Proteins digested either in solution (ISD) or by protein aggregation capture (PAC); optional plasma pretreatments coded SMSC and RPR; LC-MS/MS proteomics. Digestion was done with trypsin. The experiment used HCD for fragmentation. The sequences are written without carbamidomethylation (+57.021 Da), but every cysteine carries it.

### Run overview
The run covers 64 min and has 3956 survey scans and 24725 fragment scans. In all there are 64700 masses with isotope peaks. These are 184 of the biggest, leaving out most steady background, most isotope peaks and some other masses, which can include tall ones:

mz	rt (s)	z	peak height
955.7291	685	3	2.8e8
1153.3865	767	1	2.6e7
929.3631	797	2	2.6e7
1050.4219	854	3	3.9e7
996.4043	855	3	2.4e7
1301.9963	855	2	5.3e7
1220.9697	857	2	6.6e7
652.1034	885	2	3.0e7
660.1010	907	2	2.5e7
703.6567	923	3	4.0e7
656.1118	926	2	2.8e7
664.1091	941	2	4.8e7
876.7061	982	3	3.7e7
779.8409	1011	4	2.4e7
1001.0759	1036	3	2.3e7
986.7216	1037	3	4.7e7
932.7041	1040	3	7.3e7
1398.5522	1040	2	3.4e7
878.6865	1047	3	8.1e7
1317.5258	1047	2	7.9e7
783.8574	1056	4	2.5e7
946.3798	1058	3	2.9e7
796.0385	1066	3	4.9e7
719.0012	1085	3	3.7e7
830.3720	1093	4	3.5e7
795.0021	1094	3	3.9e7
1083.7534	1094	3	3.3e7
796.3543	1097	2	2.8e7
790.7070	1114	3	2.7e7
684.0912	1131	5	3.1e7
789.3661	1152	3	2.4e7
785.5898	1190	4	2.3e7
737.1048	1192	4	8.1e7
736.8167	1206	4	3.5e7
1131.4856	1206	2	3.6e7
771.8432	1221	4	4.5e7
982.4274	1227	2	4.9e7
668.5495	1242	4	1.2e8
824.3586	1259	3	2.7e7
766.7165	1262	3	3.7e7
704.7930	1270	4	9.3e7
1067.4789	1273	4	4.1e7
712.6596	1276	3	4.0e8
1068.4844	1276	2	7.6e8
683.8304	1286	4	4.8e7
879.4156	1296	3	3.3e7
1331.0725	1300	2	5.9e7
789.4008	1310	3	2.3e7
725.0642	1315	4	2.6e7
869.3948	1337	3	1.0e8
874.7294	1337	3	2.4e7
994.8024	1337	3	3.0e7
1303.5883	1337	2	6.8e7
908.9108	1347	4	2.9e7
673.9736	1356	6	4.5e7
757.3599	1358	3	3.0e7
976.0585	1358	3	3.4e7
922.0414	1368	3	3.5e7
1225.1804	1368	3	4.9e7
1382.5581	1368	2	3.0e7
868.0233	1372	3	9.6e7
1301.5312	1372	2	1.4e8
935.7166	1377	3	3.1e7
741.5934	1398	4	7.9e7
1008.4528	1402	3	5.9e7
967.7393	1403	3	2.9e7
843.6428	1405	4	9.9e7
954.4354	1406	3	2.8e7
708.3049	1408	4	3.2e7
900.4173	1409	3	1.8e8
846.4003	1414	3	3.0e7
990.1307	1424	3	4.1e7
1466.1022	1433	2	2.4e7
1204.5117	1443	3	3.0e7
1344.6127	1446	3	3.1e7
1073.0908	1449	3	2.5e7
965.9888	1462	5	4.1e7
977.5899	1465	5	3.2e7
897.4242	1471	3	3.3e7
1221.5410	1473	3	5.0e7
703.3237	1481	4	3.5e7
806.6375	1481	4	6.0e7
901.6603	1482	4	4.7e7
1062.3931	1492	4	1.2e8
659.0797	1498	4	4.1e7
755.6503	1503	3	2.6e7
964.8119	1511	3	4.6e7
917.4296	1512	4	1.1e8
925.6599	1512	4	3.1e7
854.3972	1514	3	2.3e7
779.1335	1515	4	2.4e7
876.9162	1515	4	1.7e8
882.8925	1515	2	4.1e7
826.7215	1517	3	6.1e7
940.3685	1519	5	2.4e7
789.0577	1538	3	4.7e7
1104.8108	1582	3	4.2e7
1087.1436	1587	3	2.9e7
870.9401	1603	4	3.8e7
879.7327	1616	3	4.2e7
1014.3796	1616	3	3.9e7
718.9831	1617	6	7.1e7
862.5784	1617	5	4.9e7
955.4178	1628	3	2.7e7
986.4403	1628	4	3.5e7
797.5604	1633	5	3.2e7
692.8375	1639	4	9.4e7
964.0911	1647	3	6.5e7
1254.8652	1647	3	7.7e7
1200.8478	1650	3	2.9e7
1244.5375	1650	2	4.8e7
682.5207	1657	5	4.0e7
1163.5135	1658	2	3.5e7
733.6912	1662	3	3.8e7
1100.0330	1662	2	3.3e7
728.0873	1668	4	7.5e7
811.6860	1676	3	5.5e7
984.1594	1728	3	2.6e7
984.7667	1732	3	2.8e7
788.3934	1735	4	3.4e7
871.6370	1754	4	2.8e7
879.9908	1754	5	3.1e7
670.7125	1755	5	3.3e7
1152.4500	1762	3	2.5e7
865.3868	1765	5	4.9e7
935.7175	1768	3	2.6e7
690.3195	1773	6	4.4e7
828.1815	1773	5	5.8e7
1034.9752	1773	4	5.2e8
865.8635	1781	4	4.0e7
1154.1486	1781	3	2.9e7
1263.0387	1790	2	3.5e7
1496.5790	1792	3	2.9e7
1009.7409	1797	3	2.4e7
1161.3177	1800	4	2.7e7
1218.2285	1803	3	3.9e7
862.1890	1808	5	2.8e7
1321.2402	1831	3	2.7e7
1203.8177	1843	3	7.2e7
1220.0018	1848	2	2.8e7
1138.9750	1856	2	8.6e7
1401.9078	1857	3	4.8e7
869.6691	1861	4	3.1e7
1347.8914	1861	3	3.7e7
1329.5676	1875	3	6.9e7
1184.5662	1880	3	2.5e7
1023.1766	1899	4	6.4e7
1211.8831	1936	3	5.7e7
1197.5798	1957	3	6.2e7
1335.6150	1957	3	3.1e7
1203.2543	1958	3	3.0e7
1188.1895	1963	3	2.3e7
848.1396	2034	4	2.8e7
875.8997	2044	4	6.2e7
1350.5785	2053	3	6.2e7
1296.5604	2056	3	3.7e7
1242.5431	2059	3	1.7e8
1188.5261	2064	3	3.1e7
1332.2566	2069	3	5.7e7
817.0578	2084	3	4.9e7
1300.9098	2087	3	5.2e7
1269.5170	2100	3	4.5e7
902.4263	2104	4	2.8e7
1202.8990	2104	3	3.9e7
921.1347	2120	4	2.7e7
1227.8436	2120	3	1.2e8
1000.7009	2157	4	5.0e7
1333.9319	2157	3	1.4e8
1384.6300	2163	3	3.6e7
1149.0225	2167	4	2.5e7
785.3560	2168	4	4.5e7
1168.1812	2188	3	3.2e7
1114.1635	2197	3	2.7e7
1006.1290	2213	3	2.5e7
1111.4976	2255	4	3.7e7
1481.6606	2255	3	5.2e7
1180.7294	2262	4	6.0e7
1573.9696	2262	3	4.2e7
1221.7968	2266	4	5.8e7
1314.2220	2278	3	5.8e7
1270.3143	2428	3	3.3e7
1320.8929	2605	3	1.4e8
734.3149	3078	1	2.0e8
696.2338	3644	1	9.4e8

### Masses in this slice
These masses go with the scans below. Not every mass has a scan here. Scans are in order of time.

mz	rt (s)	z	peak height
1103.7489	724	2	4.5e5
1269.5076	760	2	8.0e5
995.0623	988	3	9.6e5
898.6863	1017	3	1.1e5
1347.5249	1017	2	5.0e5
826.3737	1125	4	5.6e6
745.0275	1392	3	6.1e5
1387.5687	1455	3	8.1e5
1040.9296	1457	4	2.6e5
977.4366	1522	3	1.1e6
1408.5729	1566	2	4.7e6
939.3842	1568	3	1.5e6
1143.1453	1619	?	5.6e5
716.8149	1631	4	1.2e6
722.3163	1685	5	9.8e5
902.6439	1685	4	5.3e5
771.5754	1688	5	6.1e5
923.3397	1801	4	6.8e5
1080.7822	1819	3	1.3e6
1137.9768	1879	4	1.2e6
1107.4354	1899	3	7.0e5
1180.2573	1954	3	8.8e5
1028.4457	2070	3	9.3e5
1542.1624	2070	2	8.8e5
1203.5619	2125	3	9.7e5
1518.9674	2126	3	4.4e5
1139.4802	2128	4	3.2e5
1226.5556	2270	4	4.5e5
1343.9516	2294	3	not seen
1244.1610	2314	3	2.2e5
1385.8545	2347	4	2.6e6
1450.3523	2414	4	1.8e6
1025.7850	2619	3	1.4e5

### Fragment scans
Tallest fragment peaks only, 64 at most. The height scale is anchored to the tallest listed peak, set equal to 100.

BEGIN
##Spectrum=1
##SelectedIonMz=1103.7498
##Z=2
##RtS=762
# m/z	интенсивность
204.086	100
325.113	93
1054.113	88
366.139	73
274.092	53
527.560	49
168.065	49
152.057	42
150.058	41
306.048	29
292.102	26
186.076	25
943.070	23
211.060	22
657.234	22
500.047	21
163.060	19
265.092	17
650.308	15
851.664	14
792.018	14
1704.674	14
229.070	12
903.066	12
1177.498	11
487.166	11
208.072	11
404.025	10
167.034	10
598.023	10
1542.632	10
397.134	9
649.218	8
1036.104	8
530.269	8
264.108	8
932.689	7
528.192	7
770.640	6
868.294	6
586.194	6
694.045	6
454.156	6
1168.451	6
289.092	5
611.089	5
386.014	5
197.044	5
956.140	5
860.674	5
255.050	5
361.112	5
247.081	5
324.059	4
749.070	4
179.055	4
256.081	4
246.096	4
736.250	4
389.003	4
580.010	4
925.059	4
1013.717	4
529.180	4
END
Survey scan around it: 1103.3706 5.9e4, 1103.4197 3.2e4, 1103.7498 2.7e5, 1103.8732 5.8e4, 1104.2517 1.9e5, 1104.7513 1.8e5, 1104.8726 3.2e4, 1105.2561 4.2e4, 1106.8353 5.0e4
Interpreted peaks: none made
Interpretation: none found

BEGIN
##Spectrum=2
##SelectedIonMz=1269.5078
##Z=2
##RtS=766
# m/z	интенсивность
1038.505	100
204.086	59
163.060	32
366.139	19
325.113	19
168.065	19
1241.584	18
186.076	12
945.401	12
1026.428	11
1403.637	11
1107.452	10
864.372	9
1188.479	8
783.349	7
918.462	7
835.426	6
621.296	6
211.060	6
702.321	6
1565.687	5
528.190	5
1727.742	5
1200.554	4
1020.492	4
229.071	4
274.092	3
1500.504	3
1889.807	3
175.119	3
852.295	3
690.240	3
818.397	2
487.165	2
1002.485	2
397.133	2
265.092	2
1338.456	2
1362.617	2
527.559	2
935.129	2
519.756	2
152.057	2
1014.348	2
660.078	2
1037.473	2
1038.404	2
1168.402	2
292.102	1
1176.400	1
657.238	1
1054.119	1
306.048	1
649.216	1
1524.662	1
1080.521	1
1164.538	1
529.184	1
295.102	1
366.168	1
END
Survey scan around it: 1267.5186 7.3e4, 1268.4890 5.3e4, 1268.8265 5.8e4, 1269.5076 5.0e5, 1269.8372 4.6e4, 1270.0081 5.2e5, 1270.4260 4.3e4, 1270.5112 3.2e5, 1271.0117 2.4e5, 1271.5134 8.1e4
Interpreted peaks: none made
Interpretation: unknown

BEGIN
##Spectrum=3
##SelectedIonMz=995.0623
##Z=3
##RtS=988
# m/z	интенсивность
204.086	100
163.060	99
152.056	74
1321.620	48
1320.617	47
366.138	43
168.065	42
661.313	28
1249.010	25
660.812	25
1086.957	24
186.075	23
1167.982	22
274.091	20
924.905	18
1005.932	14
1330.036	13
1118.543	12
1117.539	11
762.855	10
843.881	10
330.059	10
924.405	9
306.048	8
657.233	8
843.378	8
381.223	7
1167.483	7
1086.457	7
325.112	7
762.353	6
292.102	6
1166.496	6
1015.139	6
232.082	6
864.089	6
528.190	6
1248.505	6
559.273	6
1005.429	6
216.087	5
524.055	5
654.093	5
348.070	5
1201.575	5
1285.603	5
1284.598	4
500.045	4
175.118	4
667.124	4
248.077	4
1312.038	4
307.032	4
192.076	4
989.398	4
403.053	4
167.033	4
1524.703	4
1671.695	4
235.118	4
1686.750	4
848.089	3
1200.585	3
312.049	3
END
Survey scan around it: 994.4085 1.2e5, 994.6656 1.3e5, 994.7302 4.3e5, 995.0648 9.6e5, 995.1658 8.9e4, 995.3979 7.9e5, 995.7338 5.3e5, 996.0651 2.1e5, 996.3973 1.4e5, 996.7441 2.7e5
Interpreted peaks: none made
Interpretation: no peptide assigned

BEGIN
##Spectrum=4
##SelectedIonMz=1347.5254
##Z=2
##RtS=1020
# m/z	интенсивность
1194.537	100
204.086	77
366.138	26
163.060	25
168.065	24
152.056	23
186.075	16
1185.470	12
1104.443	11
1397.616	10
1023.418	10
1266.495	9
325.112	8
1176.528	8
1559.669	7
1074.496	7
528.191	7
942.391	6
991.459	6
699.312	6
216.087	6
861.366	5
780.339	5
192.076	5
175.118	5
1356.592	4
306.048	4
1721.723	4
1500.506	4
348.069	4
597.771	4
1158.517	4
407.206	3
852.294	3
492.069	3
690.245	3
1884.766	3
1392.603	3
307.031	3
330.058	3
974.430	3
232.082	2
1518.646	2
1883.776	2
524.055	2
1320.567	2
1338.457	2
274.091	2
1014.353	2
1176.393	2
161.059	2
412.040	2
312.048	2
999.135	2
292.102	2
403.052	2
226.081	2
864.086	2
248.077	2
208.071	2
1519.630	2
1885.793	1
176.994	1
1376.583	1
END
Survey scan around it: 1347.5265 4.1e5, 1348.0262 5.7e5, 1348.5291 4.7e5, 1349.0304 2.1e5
Interpreted peaks:
y1 +R: 175.118
y3 +TM: 407.206
b2-H2O: 226.081
oxonium HexNAc-2H2O: 168.065
oxonium HexNAc-H2O: 186.075
oxonium HexNAc: 204.086
oxonium HexHexNAc: 366.138
oxonium Hex2HexNAc: 528.191
Y1++: 597.771
Y2++: 699.312
Y3++: 780.339
Y4++: 861.366
Y5++: 942.391
Y0: 991.459
Y1: 1194.537
Y2: 1397.616
Y3: 1559.669
Y4: 1721.723
Y5: 1883.776
Y5 iso1: 1884.766
Interpretation: ENNNITMR, glycosylated (about 1703 Da of glycan, composition uncertain)
Chance of being right: 90%

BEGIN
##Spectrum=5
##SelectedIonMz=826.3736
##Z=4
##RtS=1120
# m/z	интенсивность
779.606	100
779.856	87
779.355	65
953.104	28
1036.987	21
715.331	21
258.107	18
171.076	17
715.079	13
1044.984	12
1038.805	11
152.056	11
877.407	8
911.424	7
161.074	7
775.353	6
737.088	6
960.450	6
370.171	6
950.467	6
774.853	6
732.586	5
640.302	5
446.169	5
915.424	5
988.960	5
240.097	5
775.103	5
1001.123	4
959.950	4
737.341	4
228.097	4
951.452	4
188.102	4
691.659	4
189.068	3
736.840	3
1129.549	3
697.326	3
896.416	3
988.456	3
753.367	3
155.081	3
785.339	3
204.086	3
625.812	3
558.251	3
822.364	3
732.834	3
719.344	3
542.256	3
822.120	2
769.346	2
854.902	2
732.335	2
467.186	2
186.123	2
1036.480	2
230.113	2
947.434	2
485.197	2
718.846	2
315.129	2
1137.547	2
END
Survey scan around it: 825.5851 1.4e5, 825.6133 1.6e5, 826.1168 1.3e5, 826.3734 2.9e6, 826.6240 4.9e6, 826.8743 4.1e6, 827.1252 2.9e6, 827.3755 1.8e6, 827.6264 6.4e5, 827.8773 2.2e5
Interpreted peaks:
y10: 950.467
y13++ +SGR: 625.812
y15++ +GE: 718.846
y18++ +GSQ: 854.902
y19++ +P(ox): 911.424
y20++ +P: 959.950
y20+++: 640.302
y21++ +G: 988.456
y22++ +P: 1036.987
y22+++: 691.659
y24++ +GK: 1129.549
y24+++: 753.367
y28+++: 877.407
y29+++ +G: 896.416
y30+++ +G: 915.424
y31+++ +P(ox): 953.104
y33+++ +GS: 1001.123
y34+++ +P(ox): 1038.805
y34++++: 779.355
b2 +GM: 189.068
b5 +P(ox)GS: 446.169
a2: 161.074
p-NH3++++: 822.120
internal P(ox)GG: 228.097
internal P(ox)GS-H2O: 240.097
internal P(ox)GS: 258.107
internal QGE: 315.129
internal P(ox)GSP(ox)GG: 485.197
internal P(ox)GSDGK: 558.251
y15++ iso1: 719.344
y34++++ iso1: 779.606
y34++++ iso2: 779.856
p-NH3++++ iso1: 822.364
y20++ iso1: 960.450
y21++ iso1: 988.960
Interpretation: GMP(ox)GSP(ox)GGP(ox)GSDGKPGPP(ox)GSQGESGRP(ox)GPP(ox)GPSGPR
Chance of being right: 20%
Alternatives: GMP(ox)GSP(ox)GGPGSDGKP(ox)GPP(ox)GSQGESGRP(ox)GPP(ox)GPSGPR (confidence 5%); GMP(ox)GSPGGP(ox)GSDGKP(ox)GPP(ox)GSQGESGRP(ox)GPP(ox)GPSGPR (confidence 5%)
The doubt is over which residue is modified.

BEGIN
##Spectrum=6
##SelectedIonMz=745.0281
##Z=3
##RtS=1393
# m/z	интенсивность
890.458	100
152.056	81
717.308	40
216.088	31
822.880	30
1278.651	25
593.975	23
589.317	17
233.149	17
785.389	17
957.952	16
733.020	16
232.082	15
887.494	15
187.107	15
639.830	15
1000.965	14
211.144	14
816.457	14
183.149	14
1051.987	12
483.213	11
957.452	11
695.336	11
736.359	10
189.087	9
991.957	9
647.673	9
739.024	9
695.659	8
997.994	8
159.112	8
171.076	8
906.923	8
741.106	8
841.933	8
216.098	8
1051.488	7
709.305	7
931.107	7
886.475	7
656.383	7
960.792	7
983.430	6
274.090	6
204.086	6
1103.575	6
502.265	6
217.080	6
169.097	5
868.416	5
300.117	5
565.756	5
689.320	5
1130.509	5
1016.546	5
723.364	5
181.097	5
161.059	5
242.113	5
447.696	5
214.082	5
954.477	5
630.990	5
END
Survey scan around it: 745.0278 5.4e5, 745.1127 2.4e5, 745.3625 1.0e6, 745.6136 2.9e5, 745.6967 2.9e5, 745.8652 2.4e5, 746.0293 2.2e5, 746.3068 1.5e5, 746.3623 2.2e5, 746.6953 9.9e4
Interpreted peaks:
y2 +TL: 233.149
y6: 589.317
y8 +AR: 816.457
y9 +A: 887.494
y11 +SE: 1103.575
b9: 689.320
b14: 1130.509
b14++: 565.756
b17++ +SEA: 709.305
b19++ +AR: 822.880
b21++ +PA: 906.923
b22++ +T: 957.452
b23++ +S: 1000.965
b24++ +T: 1051.488
b3-H2O: 214.082
b23-H2O++: 991.957
p-H2O+++: 739.024
internal SGA: 216.098
internal PSD: 300.117
b22++ iso1: 957.952
b24++ iso1: 1051.987
Interpretation: GSSGGSGAKPSDAASEAARPATSTL
Chance of being right: 90%

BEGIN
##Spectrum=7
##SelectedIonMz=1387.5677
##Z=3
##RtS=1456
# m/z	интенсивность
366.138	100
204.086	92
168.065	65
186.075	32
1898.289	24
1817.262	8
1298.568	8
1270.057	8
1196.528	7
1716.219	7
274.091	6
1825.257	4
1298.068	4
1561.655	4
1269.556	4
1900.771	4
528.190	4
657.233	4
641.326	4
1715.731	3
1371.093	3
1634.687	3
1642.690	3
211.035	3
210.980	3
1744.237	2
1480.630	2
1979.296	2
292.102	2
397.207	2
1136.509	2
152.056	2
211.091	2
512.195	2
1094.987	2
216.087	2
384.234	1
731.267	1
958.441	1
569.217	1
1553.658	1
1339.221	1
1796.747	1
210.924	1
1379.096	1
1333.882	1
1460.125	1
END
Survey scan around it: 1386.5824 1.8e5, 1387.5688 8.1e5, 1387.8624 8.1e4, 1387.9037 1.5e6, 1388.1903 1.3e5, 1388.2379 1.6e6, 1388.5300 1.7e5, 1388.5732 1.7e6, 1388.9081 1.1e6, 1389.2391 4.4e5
Interpreted peaks:
y3 +SYK: 397.207
b3 +LRN: 384.234
b5 +PC: 641.326
b8 +TSE: 958.441
oxonium HexNAc-2H2O: 168.065
oxonium HexNAc-H2O: 186.075
oxonium HexNAc: 204.086
oxonium HexHexNAc: 366.138
oxonium HexHexNAcFuc: 512.195
oxonium Hex2HexNAc: 528.190
Y0++: 1094.987
Y1++: 1196.528
Y1+Fuc++: 1269.556
Y2++: 1298.068
Y2+Fuc++: 1371.093
Y3++: 1379.096
Y4++: 1460.125
Y1+Fuc++ iso1: 1270.057
Y2++ iso1: 1298.568
Interpretation: LRNPCTSEQNCTSPFSYK with an N-glycan of about 1972 Da, composition not settled
Chance of being right: 90%

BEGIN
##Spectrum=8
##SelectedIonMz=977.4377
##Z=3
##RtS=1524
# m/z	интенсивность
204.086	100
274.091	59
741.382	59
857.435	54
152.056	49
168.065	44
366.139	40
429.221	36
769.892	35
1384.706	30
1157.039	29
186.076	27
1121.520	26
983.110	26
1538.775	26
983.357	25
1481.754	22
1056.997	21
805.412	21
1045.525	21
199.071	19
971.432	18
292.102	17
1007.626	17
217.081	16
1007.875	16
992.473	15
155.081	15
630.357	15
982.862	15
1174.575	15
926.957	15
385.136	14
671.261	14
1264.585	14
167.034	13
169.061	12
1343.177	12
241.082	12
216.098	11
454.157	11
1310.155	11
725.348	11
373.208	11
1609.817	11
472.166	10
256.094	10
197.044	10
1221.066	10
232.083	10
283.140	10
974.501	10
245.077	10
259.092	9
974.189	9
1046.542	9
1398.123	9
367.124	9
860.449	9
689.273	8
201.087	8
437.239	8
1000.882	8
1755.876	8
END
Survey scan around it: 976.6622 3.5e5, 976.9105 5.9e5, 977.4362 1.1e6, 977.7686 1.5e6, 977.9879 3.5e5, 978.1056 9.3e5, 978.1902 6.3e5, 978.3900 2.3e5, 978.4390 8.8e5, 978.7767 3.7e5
Interpreted peaks:
y3 +PEK: 373.208
y5 +TR: 630.357
y7 +TE: 860.449
y8 +N: 974.501
y9 +A: 1045.525
y10 +E: 1174.575
y12 +PL: 1384.706
y13 +P: 1481.754
y13++: 741.382
y14 +G: 1538.775
y14++: 769.892
y15 +A: 1609.817
y15++: 805.412
y17++ +NE: 926.957
y18++ +M: 992.473
y19++ +E: 1056.997
y20++ +E: 1121.520
y21++ +A: 1157.039
y22++ +Q: 1221.066
y23++ +S: 1264.585
b7: 689.273
b2-H2O: 169.061
b3-H2O: 256.094
b4-H2O: 385.136
b5-H2O: 472.166
b7-H2O: 671.261
p-H2O+++: 971.432
internal PPLE: 437.239
Interpretation: EGSESQAEEMNEAGPPLEANTETRPEK
Chance of being right: 99%

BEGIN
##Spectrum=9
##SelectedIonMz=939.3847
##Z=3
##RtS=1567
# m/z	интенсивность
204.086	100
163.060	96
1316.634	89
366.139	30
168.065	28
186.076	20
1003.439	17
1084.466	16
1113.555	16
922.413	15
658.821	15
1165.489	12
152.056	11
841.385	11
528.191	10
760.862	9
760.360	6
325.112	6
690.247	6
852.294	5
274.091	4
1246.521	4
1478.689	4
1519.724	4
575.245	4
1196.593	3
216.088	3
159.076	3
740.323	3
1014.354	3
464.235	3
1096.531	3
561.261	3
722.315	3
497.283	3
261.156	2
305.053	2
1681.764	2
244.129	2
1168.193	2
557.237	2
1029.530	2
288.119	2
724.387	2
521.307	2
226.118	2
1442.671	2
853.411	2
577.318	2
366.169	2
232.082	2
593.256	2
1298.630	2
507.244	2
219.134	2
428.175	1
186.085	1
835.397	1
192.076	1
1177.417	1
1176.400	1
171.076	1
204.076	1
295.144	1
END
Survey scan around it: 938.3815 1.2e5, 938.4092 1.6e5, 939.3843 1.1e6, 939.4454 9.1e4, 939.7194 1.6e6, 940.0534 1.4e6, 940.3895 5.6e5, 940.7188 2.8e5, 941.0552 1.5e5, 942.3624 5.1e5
Interpreted peaks:
y2 +NK: 261.156
y4 +FI: 521.307
b2 +SA: 159.076
b3 +E: 288.119
b6 +GTF: 593.256
b7 +F: 740.323
b8 +I: 853.411
y2-NH3: 244.129
b5-H2O: 428.175
b6-H2O: 575.245
b7-H2O: 722.315
b8-H2O: 835.397
oxonium HexNAc-2H2O: 168.065
oxonium HexNAc-H2O: 186.076
oxonium HexNAc: 204.086
oxonium HexHexNAc: 366.139
Y2+++: 507.244
oxonium Hex2HexNAc: 528.191
Y3+++: 561.261
Y1++: 658.821
Y2++: 760.360
Y3++: 841.385
Y4++: 922.413
Y5++: 1003.439
Y0: 1113.555
Y1: 1316.634
Y2: 1519.724
Y3: 1681.764
internal FF: 295.144
Y2++ iso1: 760.862
Interpretation: SAEGTFFIN(HexNAc2Hex8)K
Chance of being right: 90%

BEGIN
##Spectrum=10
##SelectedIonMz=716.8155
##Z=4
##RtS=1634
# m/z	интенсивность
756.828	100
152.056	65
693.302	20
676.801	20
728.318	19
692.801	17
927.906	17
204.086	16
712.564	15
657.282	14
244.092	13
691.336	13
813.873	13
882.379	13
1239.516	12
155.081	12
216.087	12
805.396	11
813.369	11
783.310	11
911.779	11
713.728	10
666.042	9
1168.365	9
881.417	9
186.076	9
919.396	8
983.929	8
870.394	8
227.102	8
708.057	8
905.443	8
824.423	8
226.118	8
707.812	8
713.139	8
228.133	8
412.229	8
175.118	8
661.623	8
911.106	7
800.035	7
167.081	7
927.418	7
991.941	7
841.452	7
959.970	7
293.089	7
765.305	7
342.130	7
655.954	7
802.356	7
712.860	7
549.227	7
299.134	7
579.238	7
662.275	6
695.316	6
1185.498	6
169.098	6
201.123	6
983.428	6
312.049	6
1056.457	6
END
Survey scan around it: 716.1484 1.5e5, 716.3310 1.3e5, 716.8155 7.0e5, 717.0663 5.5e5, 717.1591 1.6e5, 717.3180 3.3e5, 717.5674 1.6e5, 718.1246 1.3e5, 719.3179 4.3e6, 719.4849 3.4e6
Interpreted peaks:
y3 +HQK: 412.229
y7: 927.418
y8 +E: 1056.457
y9 +E: 1185.498
y11++ +GA: 657.282
y12++ +A: 692.801
y13++ +A: 728.318
y14++ +G: 756.828
y15++ +L: 813.369
y16++ +N: 870.394
y17++ +D: 927.906
y18++ +Q: 991.941
y18+++: 661.623
b8: 783.310
b9 +V: 882.379
b12 +QDN: 1239.516
y17-NH3++: 919.396
y18-NH3++: 983.428
b6-H2O: 549.227
b8-H2O: 765.305
p-NH3++++: 712.564
internal GP: 155.081
internal TV: 201.123
internal PE: 227.102
internal VQ: 228.133
internal QD: 244.092
internal PED: 342.130
y12++ iso1: 693.302
y15++ iso1: 813.873
y18-NH3++ iso1: 983.929
Interpretation: EGPGPEDTVQDNLGAAGAEEEQEEHQK
Chance of being right: 99%

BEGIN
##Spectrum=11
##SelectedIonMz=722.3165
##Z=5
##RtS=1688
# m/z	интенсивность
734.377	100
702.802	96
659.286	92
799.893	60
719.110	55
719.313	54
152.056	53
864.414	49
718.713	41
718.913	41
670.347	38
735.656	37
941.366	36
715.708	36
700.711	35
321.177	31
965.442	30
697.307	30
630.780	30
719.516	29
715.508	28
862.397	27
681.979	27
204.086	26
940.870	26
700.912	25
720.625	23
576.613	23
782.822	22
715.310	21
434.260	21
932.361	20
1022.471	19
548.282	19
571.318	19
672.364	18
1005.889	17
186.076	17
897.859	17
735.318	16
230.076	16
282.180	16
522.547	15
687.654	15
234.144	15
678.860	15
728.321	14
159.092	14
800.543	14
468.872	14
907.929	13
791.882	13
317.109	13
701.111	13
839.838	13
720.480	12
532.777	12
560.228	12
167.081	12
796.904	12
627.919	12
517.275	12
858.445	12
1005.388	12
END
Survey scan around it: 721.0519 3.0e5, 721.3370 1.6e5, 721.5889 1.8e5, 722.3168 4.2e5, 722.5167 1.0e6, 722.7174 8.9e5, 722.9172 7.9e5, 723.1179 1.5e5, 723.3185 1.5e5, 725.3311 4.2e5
Interpreted peaks:
y2 +SK: 234.144
y3 +S: 321.177
y4 +L: 434.260
y5 +H: 571.318
y6 +T: 672.364
y7 +W: 858.445
y11++: 630.780
y12++ +G: 659.286
y13++ +S: 702.802
y13+++: 468.872
y14++ +C: 782.822
y15++ +N: 839.838
y15+++: 560.228
y17++ +SD: 940.870
y18++ +E: 1005.388
b12++: 670.347
b13++ +Q: 734.377
b14++ +M: 799.893
b15++ +E: 864.414
b15+++: 576.613
b16++ +S: 907.929
b17++ +D: 965.442
b18++ +N: 1022.471
b18+++: 681.979
b19+++ +C: 735.318
y17-NH3++: 932.361
p-H2O^5: 718.713
p-NH3^5: 718.913
internal DN: 230.076
internal SDN: 317.109
imm. W: 159.092
p-NH3^5 iso1: 719.110
p-NH3^5 iso2: 719.313
p-NH3^5 iso3: 719.516
b19+++ iso1: 735.656
y17++ iso1: 941.366
y18++ iso1: 1005.889
Interpretation: KIALESEGRPEEQMESDNCSGGDDDWTHLSSK
Chance of being right: 99%

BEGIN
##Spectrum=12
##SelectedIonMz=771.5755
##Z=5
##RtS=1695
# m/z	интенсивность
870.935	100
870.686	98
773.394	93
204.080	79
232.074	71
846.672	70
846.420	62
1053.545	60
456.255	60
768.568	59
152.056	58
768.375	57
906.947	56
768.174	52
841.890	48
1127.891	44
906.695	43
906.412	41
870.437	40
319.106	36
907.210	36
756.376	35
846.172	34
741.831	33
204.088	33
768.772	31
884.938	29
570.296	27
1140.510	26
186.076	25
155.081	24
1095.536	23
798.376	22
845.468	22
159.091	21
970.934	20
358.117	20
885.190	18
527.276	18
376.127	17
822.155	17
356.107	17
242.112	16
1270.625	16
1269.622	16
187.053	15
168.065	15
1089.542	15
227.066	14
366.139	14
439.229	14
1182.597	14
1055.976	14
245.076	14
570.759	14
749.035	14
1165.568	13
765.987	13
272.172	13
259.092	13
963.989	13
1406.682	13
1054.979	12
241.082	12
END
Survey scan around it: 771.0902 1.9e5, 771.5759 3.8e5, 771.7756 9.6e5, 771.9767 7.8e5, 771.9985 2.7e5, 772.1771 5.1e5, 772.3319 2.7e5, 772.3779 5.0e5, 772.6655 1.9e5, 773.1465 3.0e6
Interpreted peaks:
y4: 456.255
y5 +N: 570.296
y6 +W: 756.376
y9 +PSL: 1053.545
y9++: 527.276
y10 +E: 1182.597
y11 +S: 1269.622
y12 +H: 1406.682
y15++ +LTA: 846.420
y32+++: 1127.891
b2 +CA: 232.074
b3 +S: 319.106
b4 +G: 376.127
y4-NH3: 439.229
y10-NH3: 1165.568
b4-H2O: 358.117
a2: 204.080
p-NH3^5: 768.174
internal SGP: 242.112
imm. W: 159.091
p-NH3^5 iso1: 768.375
y11 iso1: 1270.625
Interpretation: CASGPPPNSPRPGPPPSTSSPHLTAHSEPSLWNPPSR
Chance of being right: 90%

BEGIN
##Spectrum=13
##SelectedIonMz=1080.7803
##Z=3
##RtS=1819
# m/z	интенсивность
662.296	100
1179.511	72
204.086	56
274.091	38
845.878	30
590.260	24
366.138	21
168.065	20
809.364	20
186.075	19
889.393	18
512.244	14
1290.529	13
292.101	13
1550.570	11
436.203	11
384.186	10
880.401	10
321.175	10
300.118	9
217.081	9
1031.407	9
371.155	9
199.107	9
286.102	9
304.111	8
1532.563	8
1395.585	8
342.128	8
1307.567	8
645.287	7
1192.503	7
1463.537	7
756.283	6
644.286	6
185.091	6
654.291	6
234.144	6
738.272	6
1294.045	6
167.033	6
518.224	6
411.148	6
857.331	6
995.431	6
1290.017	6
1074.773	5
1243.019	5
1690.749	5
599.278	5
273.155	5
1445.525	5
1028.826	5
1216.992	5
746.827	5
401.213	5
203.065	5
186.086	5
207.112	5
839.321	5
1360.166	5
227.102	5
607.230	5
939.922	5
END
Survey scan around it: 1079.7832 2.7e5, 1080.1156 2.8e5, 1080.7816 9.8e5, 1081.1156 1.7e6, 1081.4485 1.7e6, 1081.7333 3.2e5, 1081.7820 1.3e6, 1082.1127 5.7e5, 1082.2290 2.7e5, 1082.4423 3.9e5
Interpreted peaks:
y2 +SK: 234.144
y3 +S: 321.175
y4 +D: 436.203
y6 +PE: 662.296
y7 +F: 809.364
y8 +A: 880.401
y9 +D: 995.431
y11 +PS: 1179.511
y11++: 590.260
y12 +Q: 1307.567
y12++: 654.291
y14++ +GQ: 746.827
y16 +PT: 1690.749
y16++: 845.878
y17++ +S: 889.393
y18++ +T: 939.922
y23++: 1192.503
y24++ +T: 1243.019
y27++ +SSM: 1395.585
b2 +TD: 217.081
b3 +S: 304.111
b7: 756.283
b8 +T: 857.331
b14: 1463.537
b15 +S: 1550.570
y6-H2O: 644.286
y12-H2O++: 645.287
b3-H2O: 286.102
b6-H2O: 607.230
b7-H2O: 738.272
b8-H2O: 839.321
b14-H2O: 1445.525
b15-H2O: 1532.563
p-H2O+++: 1074.773
internal SP: 185.091
internal GQ: 186.086
internal PT: 199.107
internal DS: 203.065
internal PE: 227.102
internal PSD: 300.118
internal PED: 342.128
internal PSDA: 371.155
internal PTGQ: 384.186
internal PTGQQ: 512.244
internal PSDAF: 518.224
Interpretation: TDSFSSMTSDSDTTSPTGQQPSDAFPEDSSK
Chance of being right: 99%

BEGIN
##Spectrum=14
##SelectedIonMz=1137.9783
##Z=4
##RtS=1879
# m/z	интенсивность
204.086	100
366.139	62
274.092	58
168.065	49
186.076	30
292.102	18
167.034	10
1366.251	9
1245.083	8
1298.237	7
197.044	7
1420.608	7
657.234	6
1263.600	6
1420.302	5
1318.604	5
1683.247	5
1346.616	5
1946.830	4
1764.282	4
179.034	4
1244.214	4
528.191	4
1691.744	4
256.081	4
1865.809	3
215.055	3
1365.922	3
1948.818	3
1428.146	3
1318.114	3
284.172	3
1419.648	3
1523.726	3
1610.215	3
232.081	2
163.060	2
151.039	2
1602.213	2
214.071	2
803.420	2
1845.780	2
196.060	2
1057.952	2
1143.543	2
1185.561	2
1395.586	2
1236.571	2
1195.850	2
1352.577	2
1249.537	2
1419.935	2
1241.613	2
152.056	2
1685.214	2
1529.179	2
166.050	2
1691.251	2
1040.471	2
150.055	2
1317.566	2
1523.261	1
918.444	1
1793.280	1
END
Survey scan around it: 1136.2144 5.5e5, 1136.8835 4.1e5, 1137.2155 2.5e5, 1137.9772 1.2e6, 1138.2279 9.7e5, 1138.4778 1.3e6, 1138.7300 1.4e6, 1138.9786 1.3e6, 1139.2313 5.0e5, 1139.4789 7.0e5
Interpreted peaks:
y2 +HK: 284.172
y6: 803.420
y7 +D: 918.444
y10 +SHV: 1241.613
oxonium HexNAc-2H2O: 168.065
oxonium HexNAc-H2O: 186.076
oxonium HexNAc: 204.086
oxonium NeuAc-H2O: 274.092
oxonium NeuAc: 292.102
oxonium HexHexNAc: 366.139
oxonium Hex2HexNAc: 528.191
oxonium HexHexNAcNeuAc: 657.234
Y0++: 1143.543
Y1++: 1245.083
Y1+Fuc++: 1318.114
Y2++: 1346.616
Y2+Fuc++: 1419.648
Y1+Fuc++ iso1: 1318.604
Interpretation: CGLSQSQGN(HexNAc5Hex5Fuc1NeuAc1)LSHVDWFSVHK
Chance of being right: 90%

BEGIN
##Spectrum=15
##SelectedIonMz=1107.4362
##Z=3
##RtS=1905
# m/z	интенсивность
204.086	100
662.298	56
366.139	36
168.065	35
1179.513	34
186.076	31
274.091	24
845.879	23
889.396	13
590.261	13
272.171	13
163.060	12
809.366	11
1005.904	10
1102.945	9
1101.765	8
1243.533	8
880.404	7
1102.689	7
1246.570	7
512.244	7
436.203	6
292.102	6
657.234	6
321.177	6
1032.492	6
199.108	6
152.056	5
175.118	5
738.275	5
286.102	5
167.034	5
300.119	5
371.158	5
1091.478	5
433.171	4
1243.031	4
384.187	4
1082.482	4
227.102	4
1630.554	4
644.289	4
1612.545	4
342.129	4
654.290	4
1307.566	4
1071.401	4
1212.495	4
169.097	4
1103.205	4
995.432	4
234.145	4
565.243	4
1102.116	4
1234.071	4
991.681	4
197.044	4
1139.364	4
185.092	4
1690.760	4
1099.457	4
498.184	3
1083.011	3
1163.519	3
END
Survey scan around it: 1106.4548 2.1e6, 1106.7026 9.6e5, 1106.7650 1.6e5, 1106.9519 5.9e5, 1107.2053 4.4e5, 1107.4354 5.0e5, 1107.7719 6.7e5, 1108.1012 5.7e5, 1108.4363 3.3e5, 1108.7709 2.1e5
Interpreted peaks:
y2 +SK: 234.145
y3 +S: 321.177
y4 +D: 436.203
y5 +E: 565.243
y6 +P: 662.298
y7 +F: 809.366
y8 +A: 880.404
y9 +D: 995.432
y11 +PS: 1179.513
y11++: 590.261
y12 +Q: 1307.566
y12++: 654.290
y16: 1690.760
y16++: 845.879
y17++ +S: 889.396
y21++: 1091.478
y24++ +TSD: 1243.031
b10: 1139.364
b15: 1630.554
y6-H2O: 644.289
b3-H3PO4: 286.102
b4-H3PO4: 433.171
b7-H3PO4: 738.275
b15-H2O: 1612.545
p-NH3+++: 1101.765
internal PSD: 300.119
internal PED: 342.129
internal PSDA: 371.158
internal PTGQ: 384.187
internal PTGQQ: 512.244
y24++ iso1: 1243.533
Interpretation: TDS(ph)FSSMTSDSDTTSPTGQQPSDAFPEDSSK
Chance of being right: 30%
Alternatives: TDSFSS(ph)MTSDSDTTSPTGQQPSDAFPEDSSK (confidence 25%); TDSFS(ph)SMTSDSDTTSPTGQQPSDAFPEDSSK (confidence 25%); T(ph)DSFSSMTSDSDTTSPTGQQPSDAFPEDSSK (confidence 10%)
The doubt is over which residue is modified.

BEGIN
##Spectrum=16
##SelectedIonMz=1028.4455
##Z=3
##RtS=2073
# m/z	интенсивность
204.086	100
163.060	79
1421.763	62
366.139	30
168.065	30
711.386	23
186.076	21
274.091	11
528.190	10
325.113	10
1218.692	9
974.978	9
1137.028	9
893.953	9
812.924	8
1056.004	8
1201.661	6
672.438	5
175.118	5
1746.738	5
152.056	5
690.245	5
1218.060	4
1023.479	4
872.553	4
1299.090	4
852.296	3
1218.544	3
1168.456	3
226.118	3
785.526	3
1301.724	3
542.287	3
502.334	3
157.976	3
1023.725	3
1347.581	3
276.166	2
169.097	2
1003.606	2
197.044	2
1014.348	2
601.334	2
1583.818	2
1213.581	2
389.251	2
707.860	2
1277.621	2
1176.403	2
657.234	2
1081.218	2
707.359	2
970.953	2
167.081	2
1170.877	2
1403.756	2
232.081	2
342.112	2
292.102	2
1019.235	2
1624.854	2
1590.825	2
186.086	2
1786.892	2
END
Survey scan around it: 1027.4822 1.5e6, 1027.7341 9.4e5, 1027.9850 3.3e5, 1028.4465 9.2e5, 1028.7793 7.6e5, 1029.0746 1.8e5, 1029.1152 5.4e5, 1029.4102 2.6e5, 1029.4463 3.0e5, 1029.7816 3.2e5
Interpreted peaks:
y1 +R: 175.118
y2 +T: 276.166
y3 +L: 389.251
y4 +I: 502.334
y6 +GL: 672.438
y7 +L: 785.526
y8 +S: 872.553
y9 +M: 1003.606
oxonium HexNAc-2H2O: 168.065
oxonium HexNAc-H2O: 186.076
oxonium HexNAc: 204.086
oxonium HexHexNAc: 366.139
oxonium Hex2HexNAc: 528.190
Y2+++: 542.287
Y1++: 711.386
Y2++: 812.924
Y3++: 893.953
Y4++: 974.978
Y5++: 1056.004
Y0: 1218.692
Y1: 1421.763
Y2: 1624.854
Y3: 1786.892
Interpretation: TNMSLGLILTR, glycosylated (about 1865 Da of glycan, composition uncertain)
Chance of being right: 90%

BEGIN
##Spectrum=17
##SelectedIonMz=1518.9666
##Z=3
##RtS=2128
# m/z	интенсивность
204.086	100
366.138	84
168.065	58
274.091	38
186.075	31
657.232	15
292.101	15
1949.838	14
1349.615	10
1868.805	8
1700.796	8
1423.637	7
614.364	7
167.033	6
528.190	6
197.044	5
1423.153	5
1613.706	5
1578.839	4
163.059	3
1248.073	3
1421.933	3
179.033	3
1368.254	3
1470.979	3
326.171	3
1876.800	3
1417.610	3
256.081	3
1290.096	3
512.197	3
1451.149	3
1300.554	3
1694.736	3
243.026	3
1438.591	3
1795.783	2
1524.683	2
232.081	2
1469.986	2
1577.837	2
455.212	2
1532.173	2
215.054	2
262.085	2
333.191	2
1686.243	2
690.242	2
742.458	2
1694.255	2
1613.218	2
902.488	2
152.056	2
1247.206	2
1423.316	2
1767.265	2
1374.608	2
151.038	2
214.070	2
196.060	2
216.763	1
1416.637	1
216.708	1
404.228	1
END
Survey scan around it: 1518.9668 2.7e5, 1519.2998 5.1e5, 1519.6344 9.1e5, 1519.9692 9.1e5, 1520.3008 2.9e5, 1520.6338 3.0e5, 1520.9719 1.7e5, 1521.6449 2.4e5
Interpreted peaks:
y2 +WK: 333.191
y3 +A: 404.228
y5 +PL: 614.364
y6 +K: 742.458
y7 +C: 902.488
b2 +TC: 262.085
oxonium HexNAc-2H2O: 168.065
oxonium HexNAc-H2O: 186.075
oxonium HexNAc: 204.086
oxonium NeuAc-H2O: 274.091
oxonium NeuAc: 292.101
oxonium HexHexNAc: 366.138
oxonium HexHexNAcFuc: 512.197
oxonium Hex2HexNAc: 528.190
oxonium HexHexNAcNeuAc: 657.232
Y0++: 1248.073
Y1++: 1349.615
Y2++: 1451.149
Y3++: 1532.173
Y4++: 1613.218
internal PLD: 326.171
internal PLDE: 455.212
Y4++ iso1: 1613.706
Interpretation: TCPLDEFQCN(HexNAc4Hex5Fuc1NeuAc1)NTLCKPLAWK
Chance of being right: 90%

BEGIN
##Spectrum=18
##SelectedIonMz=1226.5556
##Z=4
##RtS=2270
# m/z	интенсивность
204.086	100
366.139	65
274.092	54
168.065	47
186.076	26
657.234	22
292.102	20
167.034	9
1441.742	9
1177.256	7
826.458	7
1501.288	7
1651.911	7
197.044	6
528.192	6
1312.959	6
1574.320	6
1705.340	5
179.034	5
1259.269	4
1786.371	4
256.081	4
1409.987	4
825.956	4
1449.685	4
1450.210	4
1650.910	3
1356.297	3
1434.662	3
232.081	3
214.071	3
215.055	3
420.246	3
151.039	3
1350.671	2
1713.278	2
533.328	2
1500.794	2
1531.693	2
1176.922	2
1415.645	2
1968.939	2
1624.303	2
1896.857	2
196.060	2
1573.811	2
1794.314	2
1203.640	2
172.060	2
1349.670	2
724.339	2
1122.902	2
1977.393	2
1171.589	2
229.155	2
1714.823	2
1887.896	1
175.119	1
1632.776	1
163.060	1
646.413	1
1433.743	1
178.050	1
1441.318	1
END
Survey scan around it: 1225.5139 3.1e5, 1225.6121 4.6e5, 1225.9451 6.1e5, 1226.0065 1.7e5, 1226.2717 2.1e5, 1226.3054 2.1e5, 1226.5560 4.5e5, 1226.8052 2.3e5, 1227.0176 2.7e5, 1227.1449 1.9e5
Interpreted peaks: none made
Interpretation: unidentified

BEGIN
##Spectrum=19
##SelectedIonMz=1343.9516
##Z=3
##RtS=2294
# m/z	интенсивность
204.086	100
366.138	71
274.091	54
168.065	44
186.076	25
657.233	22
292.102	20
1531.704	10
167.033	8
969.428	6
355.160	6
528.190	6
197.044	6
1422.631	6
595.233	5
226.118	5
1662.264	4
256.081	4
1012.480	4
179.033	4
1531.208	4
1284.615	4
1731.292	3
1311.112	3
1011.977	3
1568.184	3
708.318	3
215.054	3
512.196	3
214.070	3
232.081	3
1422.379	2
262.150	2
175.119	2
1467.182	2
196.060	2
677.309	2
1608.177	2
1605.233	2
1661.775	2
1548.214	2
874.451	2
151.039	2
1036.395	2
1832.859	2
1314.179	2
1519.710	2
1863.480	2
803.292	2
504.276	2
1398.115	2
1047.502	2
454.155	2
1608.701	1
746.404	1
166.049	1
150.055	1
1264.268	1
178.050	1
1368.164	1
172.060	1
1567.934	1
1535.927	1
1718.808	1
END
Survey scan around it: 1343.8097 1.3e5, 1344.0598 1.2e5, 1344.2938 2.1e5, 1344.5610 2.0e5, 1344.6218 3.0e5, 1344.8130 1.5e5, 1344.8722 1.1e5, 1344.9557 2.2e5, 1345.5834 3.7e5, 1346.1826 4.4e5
Interpreted peaks:
y6: 677.309
y18++: 1011.977
y19++ +A: 1047.502
y25++: 1311.112
y29++: 1531.208
y31++ +NF: 1661.775
b5: 595.233
b6 +I: 708.318
b8 +NF: 969.428
y18++ iso1: 1012.480
y29++ iso1: 1531.704
y31++ iso1: 1662.264
Interpretation: (pyro)-QEPQEINFPDDLPGSNTAAPVQETLHGCQPVTQEDGK
Chance of being right: 60%

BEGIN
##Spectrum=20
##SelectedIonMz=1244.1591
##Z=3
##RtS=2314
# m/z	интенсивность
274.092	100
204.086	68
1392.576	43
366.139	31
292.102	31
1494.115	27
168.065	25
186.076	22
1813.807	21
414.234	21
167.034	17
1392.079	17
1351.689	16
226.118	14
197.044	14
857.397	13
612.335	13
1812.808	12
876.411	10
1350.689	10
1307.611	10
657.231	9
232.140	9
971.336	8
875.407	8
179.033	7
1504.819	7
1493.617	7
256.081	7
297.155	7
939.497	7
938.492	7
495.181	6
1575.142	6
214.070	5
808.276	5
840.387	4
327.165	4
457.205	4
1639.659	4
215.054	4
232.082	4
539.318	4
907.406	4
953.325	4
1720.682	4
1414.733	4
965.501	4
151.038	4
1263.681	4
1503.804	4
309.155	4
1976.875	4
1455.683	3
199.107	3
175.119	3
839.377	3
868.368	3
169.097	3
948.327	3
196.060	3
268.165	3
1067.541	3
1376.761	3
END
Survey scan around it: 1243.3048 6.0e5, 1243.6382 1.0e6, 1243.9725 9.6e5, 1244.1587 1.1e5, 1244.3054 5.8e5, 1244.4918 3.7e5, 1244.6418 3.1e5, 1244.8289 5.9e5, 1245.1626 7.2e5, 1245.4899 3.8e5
Interpreted peaks: none made
Interpretation: no peptide assigned

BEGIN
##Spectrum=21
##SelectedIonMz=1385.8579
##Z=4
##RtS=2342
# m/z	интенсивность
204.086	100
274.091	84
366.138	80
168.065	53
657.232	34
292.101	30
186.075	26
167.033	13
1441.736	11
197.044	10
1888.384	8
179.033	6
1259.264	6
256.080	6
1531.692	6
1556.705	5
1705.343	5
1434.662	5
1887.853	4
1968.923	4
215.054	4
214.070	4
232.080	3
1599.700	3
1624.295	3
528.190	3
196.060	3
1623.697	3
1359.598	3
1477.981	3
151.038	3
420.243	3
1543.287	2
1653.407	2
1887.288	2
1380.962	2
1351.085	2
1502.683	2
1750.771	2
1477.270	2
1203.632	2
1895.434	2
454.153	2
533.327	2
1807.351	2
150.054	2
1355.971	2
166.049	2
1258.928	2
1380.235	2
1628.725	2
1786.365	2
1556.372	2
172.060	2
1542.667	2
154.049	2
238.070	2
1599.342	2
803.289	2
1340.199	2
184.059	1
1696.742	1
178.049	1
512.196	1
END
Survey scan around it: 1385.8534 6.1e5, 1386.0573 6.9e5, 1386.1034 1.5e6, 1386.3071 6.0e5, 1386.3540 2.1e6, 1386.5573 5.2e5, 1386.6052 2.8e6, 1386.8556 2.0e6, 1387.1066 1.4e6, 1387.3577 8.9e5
Interpreted peaks: none made
Interpretation: no peptide assigned

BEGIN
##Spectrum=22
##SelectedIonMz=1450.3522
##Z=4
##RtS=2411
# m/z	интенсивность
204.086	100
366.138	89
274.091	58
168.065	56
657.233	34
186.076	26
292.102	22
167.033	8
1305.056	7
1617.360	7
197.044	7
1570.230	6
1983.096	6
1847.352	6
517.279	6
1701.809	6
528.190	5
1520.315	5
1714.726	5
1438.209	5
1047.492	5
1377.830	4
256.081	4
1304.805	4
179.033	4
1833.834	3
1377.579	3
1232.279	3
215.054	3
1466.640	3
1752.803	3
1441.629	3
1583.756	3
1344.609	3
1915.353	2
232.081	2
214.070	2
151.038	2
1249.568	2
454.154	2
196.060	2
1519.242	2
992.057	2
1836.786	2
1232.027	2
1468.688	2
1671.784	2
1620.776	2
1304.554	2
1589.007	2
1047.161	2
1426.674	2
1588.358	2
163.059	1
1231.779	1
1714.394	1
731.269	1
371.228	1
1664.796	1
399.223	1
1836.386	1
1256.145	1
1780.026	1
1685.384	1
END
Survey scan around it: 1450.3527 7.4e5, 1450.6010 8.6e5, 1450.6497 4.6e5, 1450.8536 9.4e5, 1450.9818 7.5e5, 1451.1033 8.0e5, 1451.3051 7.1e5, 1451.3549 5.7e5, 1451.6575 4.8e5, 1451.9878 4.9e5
Interpreted peaks: none made
Interpretation: unassigned

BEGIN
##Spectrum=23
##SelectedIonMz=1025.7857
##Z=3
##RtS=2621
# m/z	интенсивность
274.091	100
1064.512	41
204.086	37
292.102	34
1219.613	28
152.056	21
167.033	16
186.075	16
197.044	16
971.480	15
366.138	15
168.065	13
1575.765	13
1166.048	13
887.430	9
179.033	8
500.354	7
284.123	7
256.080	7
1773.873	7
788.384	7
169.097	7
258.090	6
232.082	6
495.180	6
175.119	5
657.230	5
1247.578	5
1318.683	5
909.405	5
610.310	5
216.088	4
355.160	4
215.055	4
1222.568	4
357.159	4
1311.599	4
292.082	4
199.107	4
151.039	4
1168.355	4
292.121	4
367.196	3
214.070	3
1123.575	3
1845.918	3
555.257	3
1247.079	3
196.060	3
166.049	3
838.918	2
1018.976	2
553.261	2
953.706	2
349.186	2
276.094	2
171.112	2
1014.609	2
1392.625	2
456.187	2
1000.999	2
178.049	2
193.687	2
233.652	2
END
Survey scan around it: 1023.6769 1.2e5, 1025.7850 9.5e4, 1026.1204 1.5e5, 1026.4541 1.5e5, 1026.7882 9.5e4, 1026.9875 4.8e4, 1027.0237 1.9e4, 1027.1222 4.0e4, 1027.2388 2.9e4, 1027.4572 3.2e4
Interpreted peaks:
y1 +R: 175.119
y4 +LLV: 500.354
y10: 1219.613
y10++: 610.310
y11 +V: 1318.683
y13 +PC: 1575.765
y13++: 788.384
y14++ +T: 838.918
y15 +P: 1773.873
y15++: 887.430
y17++ +PA: 971.480
b3 +DAP: 284.123
b4 +A: 355.160
b6 +PT: 553.261
b9 +PCV: 909.405
oxonium HexNAc-2H2O: 168.065
oxonium HexNAc-H2O: 186.075
oxonium HexNAc: 204.086
oxonium NeuAc-H2O: 274.091
oxonium NeuAc: 292.102
oxonium HexHexNAc: 366.138
oxonium HexHexNAcNeuAc: 657.230
Y0++: 1064.512
Y1++: 1166.048
internal AP: 169.097
internal PT-CO: 171.112
internal PT: 199.107
internal PC: 258.090
internal PCV: 357.159
internal PAPT: 367.196
internal PTPC: 456.187
internal PTPCV: 555.257
Interpretation: DAPAPT(O-HexNAc1Hex1NeuAc2)PCVPAECFDLLVR
Chance of being right: 90%

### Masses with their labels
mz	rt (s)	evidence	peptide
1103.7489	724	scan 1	unlabelled
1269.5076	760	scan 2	unlabelled
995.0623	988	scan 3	unlabelled
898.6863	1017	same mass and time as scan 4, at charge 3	ENNNITMR carrying about 1703 Da of N-glycan of unsettled composition
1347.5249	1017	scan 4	ENNNITMR with an N-glycan of about 1703 Da, composition not settled
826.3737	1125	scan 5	GMP(ox)GSP(ox)GGP(ox)GSDGKPGPP(ox)GSQGESGRP(ox)GPP(ox)GPSGPR (only a guess)
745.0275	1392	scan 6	GSSGGSGAKPSDAASEAARPATSTL
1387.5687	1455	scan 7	LRNPCTSEQNCTSPFSYK plus an N-glycan near 1972 Da; its composition is open
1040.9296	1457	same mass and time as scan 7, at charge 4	LRNPCTSEQNCTSPFSYK carrying about 1972 Da of N-glycan of unsettled composition
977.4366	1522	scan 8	EGSESQAEEMNEAGPPLEANTETRPEK
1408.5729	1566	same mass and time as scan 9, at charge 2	SAEGTFFIN(HexNAc2Hex8)K
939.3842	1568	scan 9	SAEGTFFIN(HexNAc2Hex8)K
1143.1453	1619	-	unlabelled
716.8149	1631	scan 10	EGPGPEDTVQDNLGAAGAEEEQEEHQK
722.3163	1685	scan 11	KIALESEGRPEEQMESDNCSGGDDDWTHLSSK
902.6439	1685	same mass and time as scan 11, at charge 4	KIALESEGRPEEQMESDNCSGGDDDWTHLSSK
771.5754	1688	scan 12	CASGPPPNSPRPGPPPSTSSPHLTAHSEPSLWNPPSR
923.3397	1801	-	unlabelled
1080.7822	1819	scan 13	TDSFSSMTSDSDTTSPTGQQPSDAFPEDSSK
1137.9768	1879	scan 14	CGLSQSQGN(HexNAc5Hex5Fuc1NeuAc1)LSHVDWFSVHK
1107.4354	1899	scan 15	TDS(ph)FSSMTSDSDTTSPTGQQPSDAFPEDSSK (site uncertain)
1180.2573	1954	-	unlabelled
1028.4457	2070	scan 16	TNMSLGLILTR with an N-glycan of about 1865 Da, composition not settled
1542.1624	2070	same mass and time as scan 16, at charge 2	TNMSLGLILTR with an N-glycan of about 1865 Da, composition not settled
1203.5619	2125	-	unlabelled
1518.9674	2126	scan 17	TCPLDEFQCN(HexNAc4Hex5Fuc1NeuAc1)NTLCKPLAWK
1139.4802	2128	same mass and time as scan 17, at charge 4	TCPLDEFQCN(HexNAc4Hex5Fuc1NeuAc1)NTLCKPLAWK
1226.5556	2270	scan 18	unlabelled
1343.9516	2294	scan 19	(pyro)-QEPQEINFPDDLPGSNTAAPVQETLHGCQPVTQEDGK (uncertain)
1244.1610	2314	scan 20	unlabelled
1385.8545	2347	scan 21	unlabelled
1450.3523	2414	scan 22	unlabelled
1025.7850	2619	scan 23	DAPAPT(O-HexNAc1Hex1NeuAc2)PCVPAECFDLLVR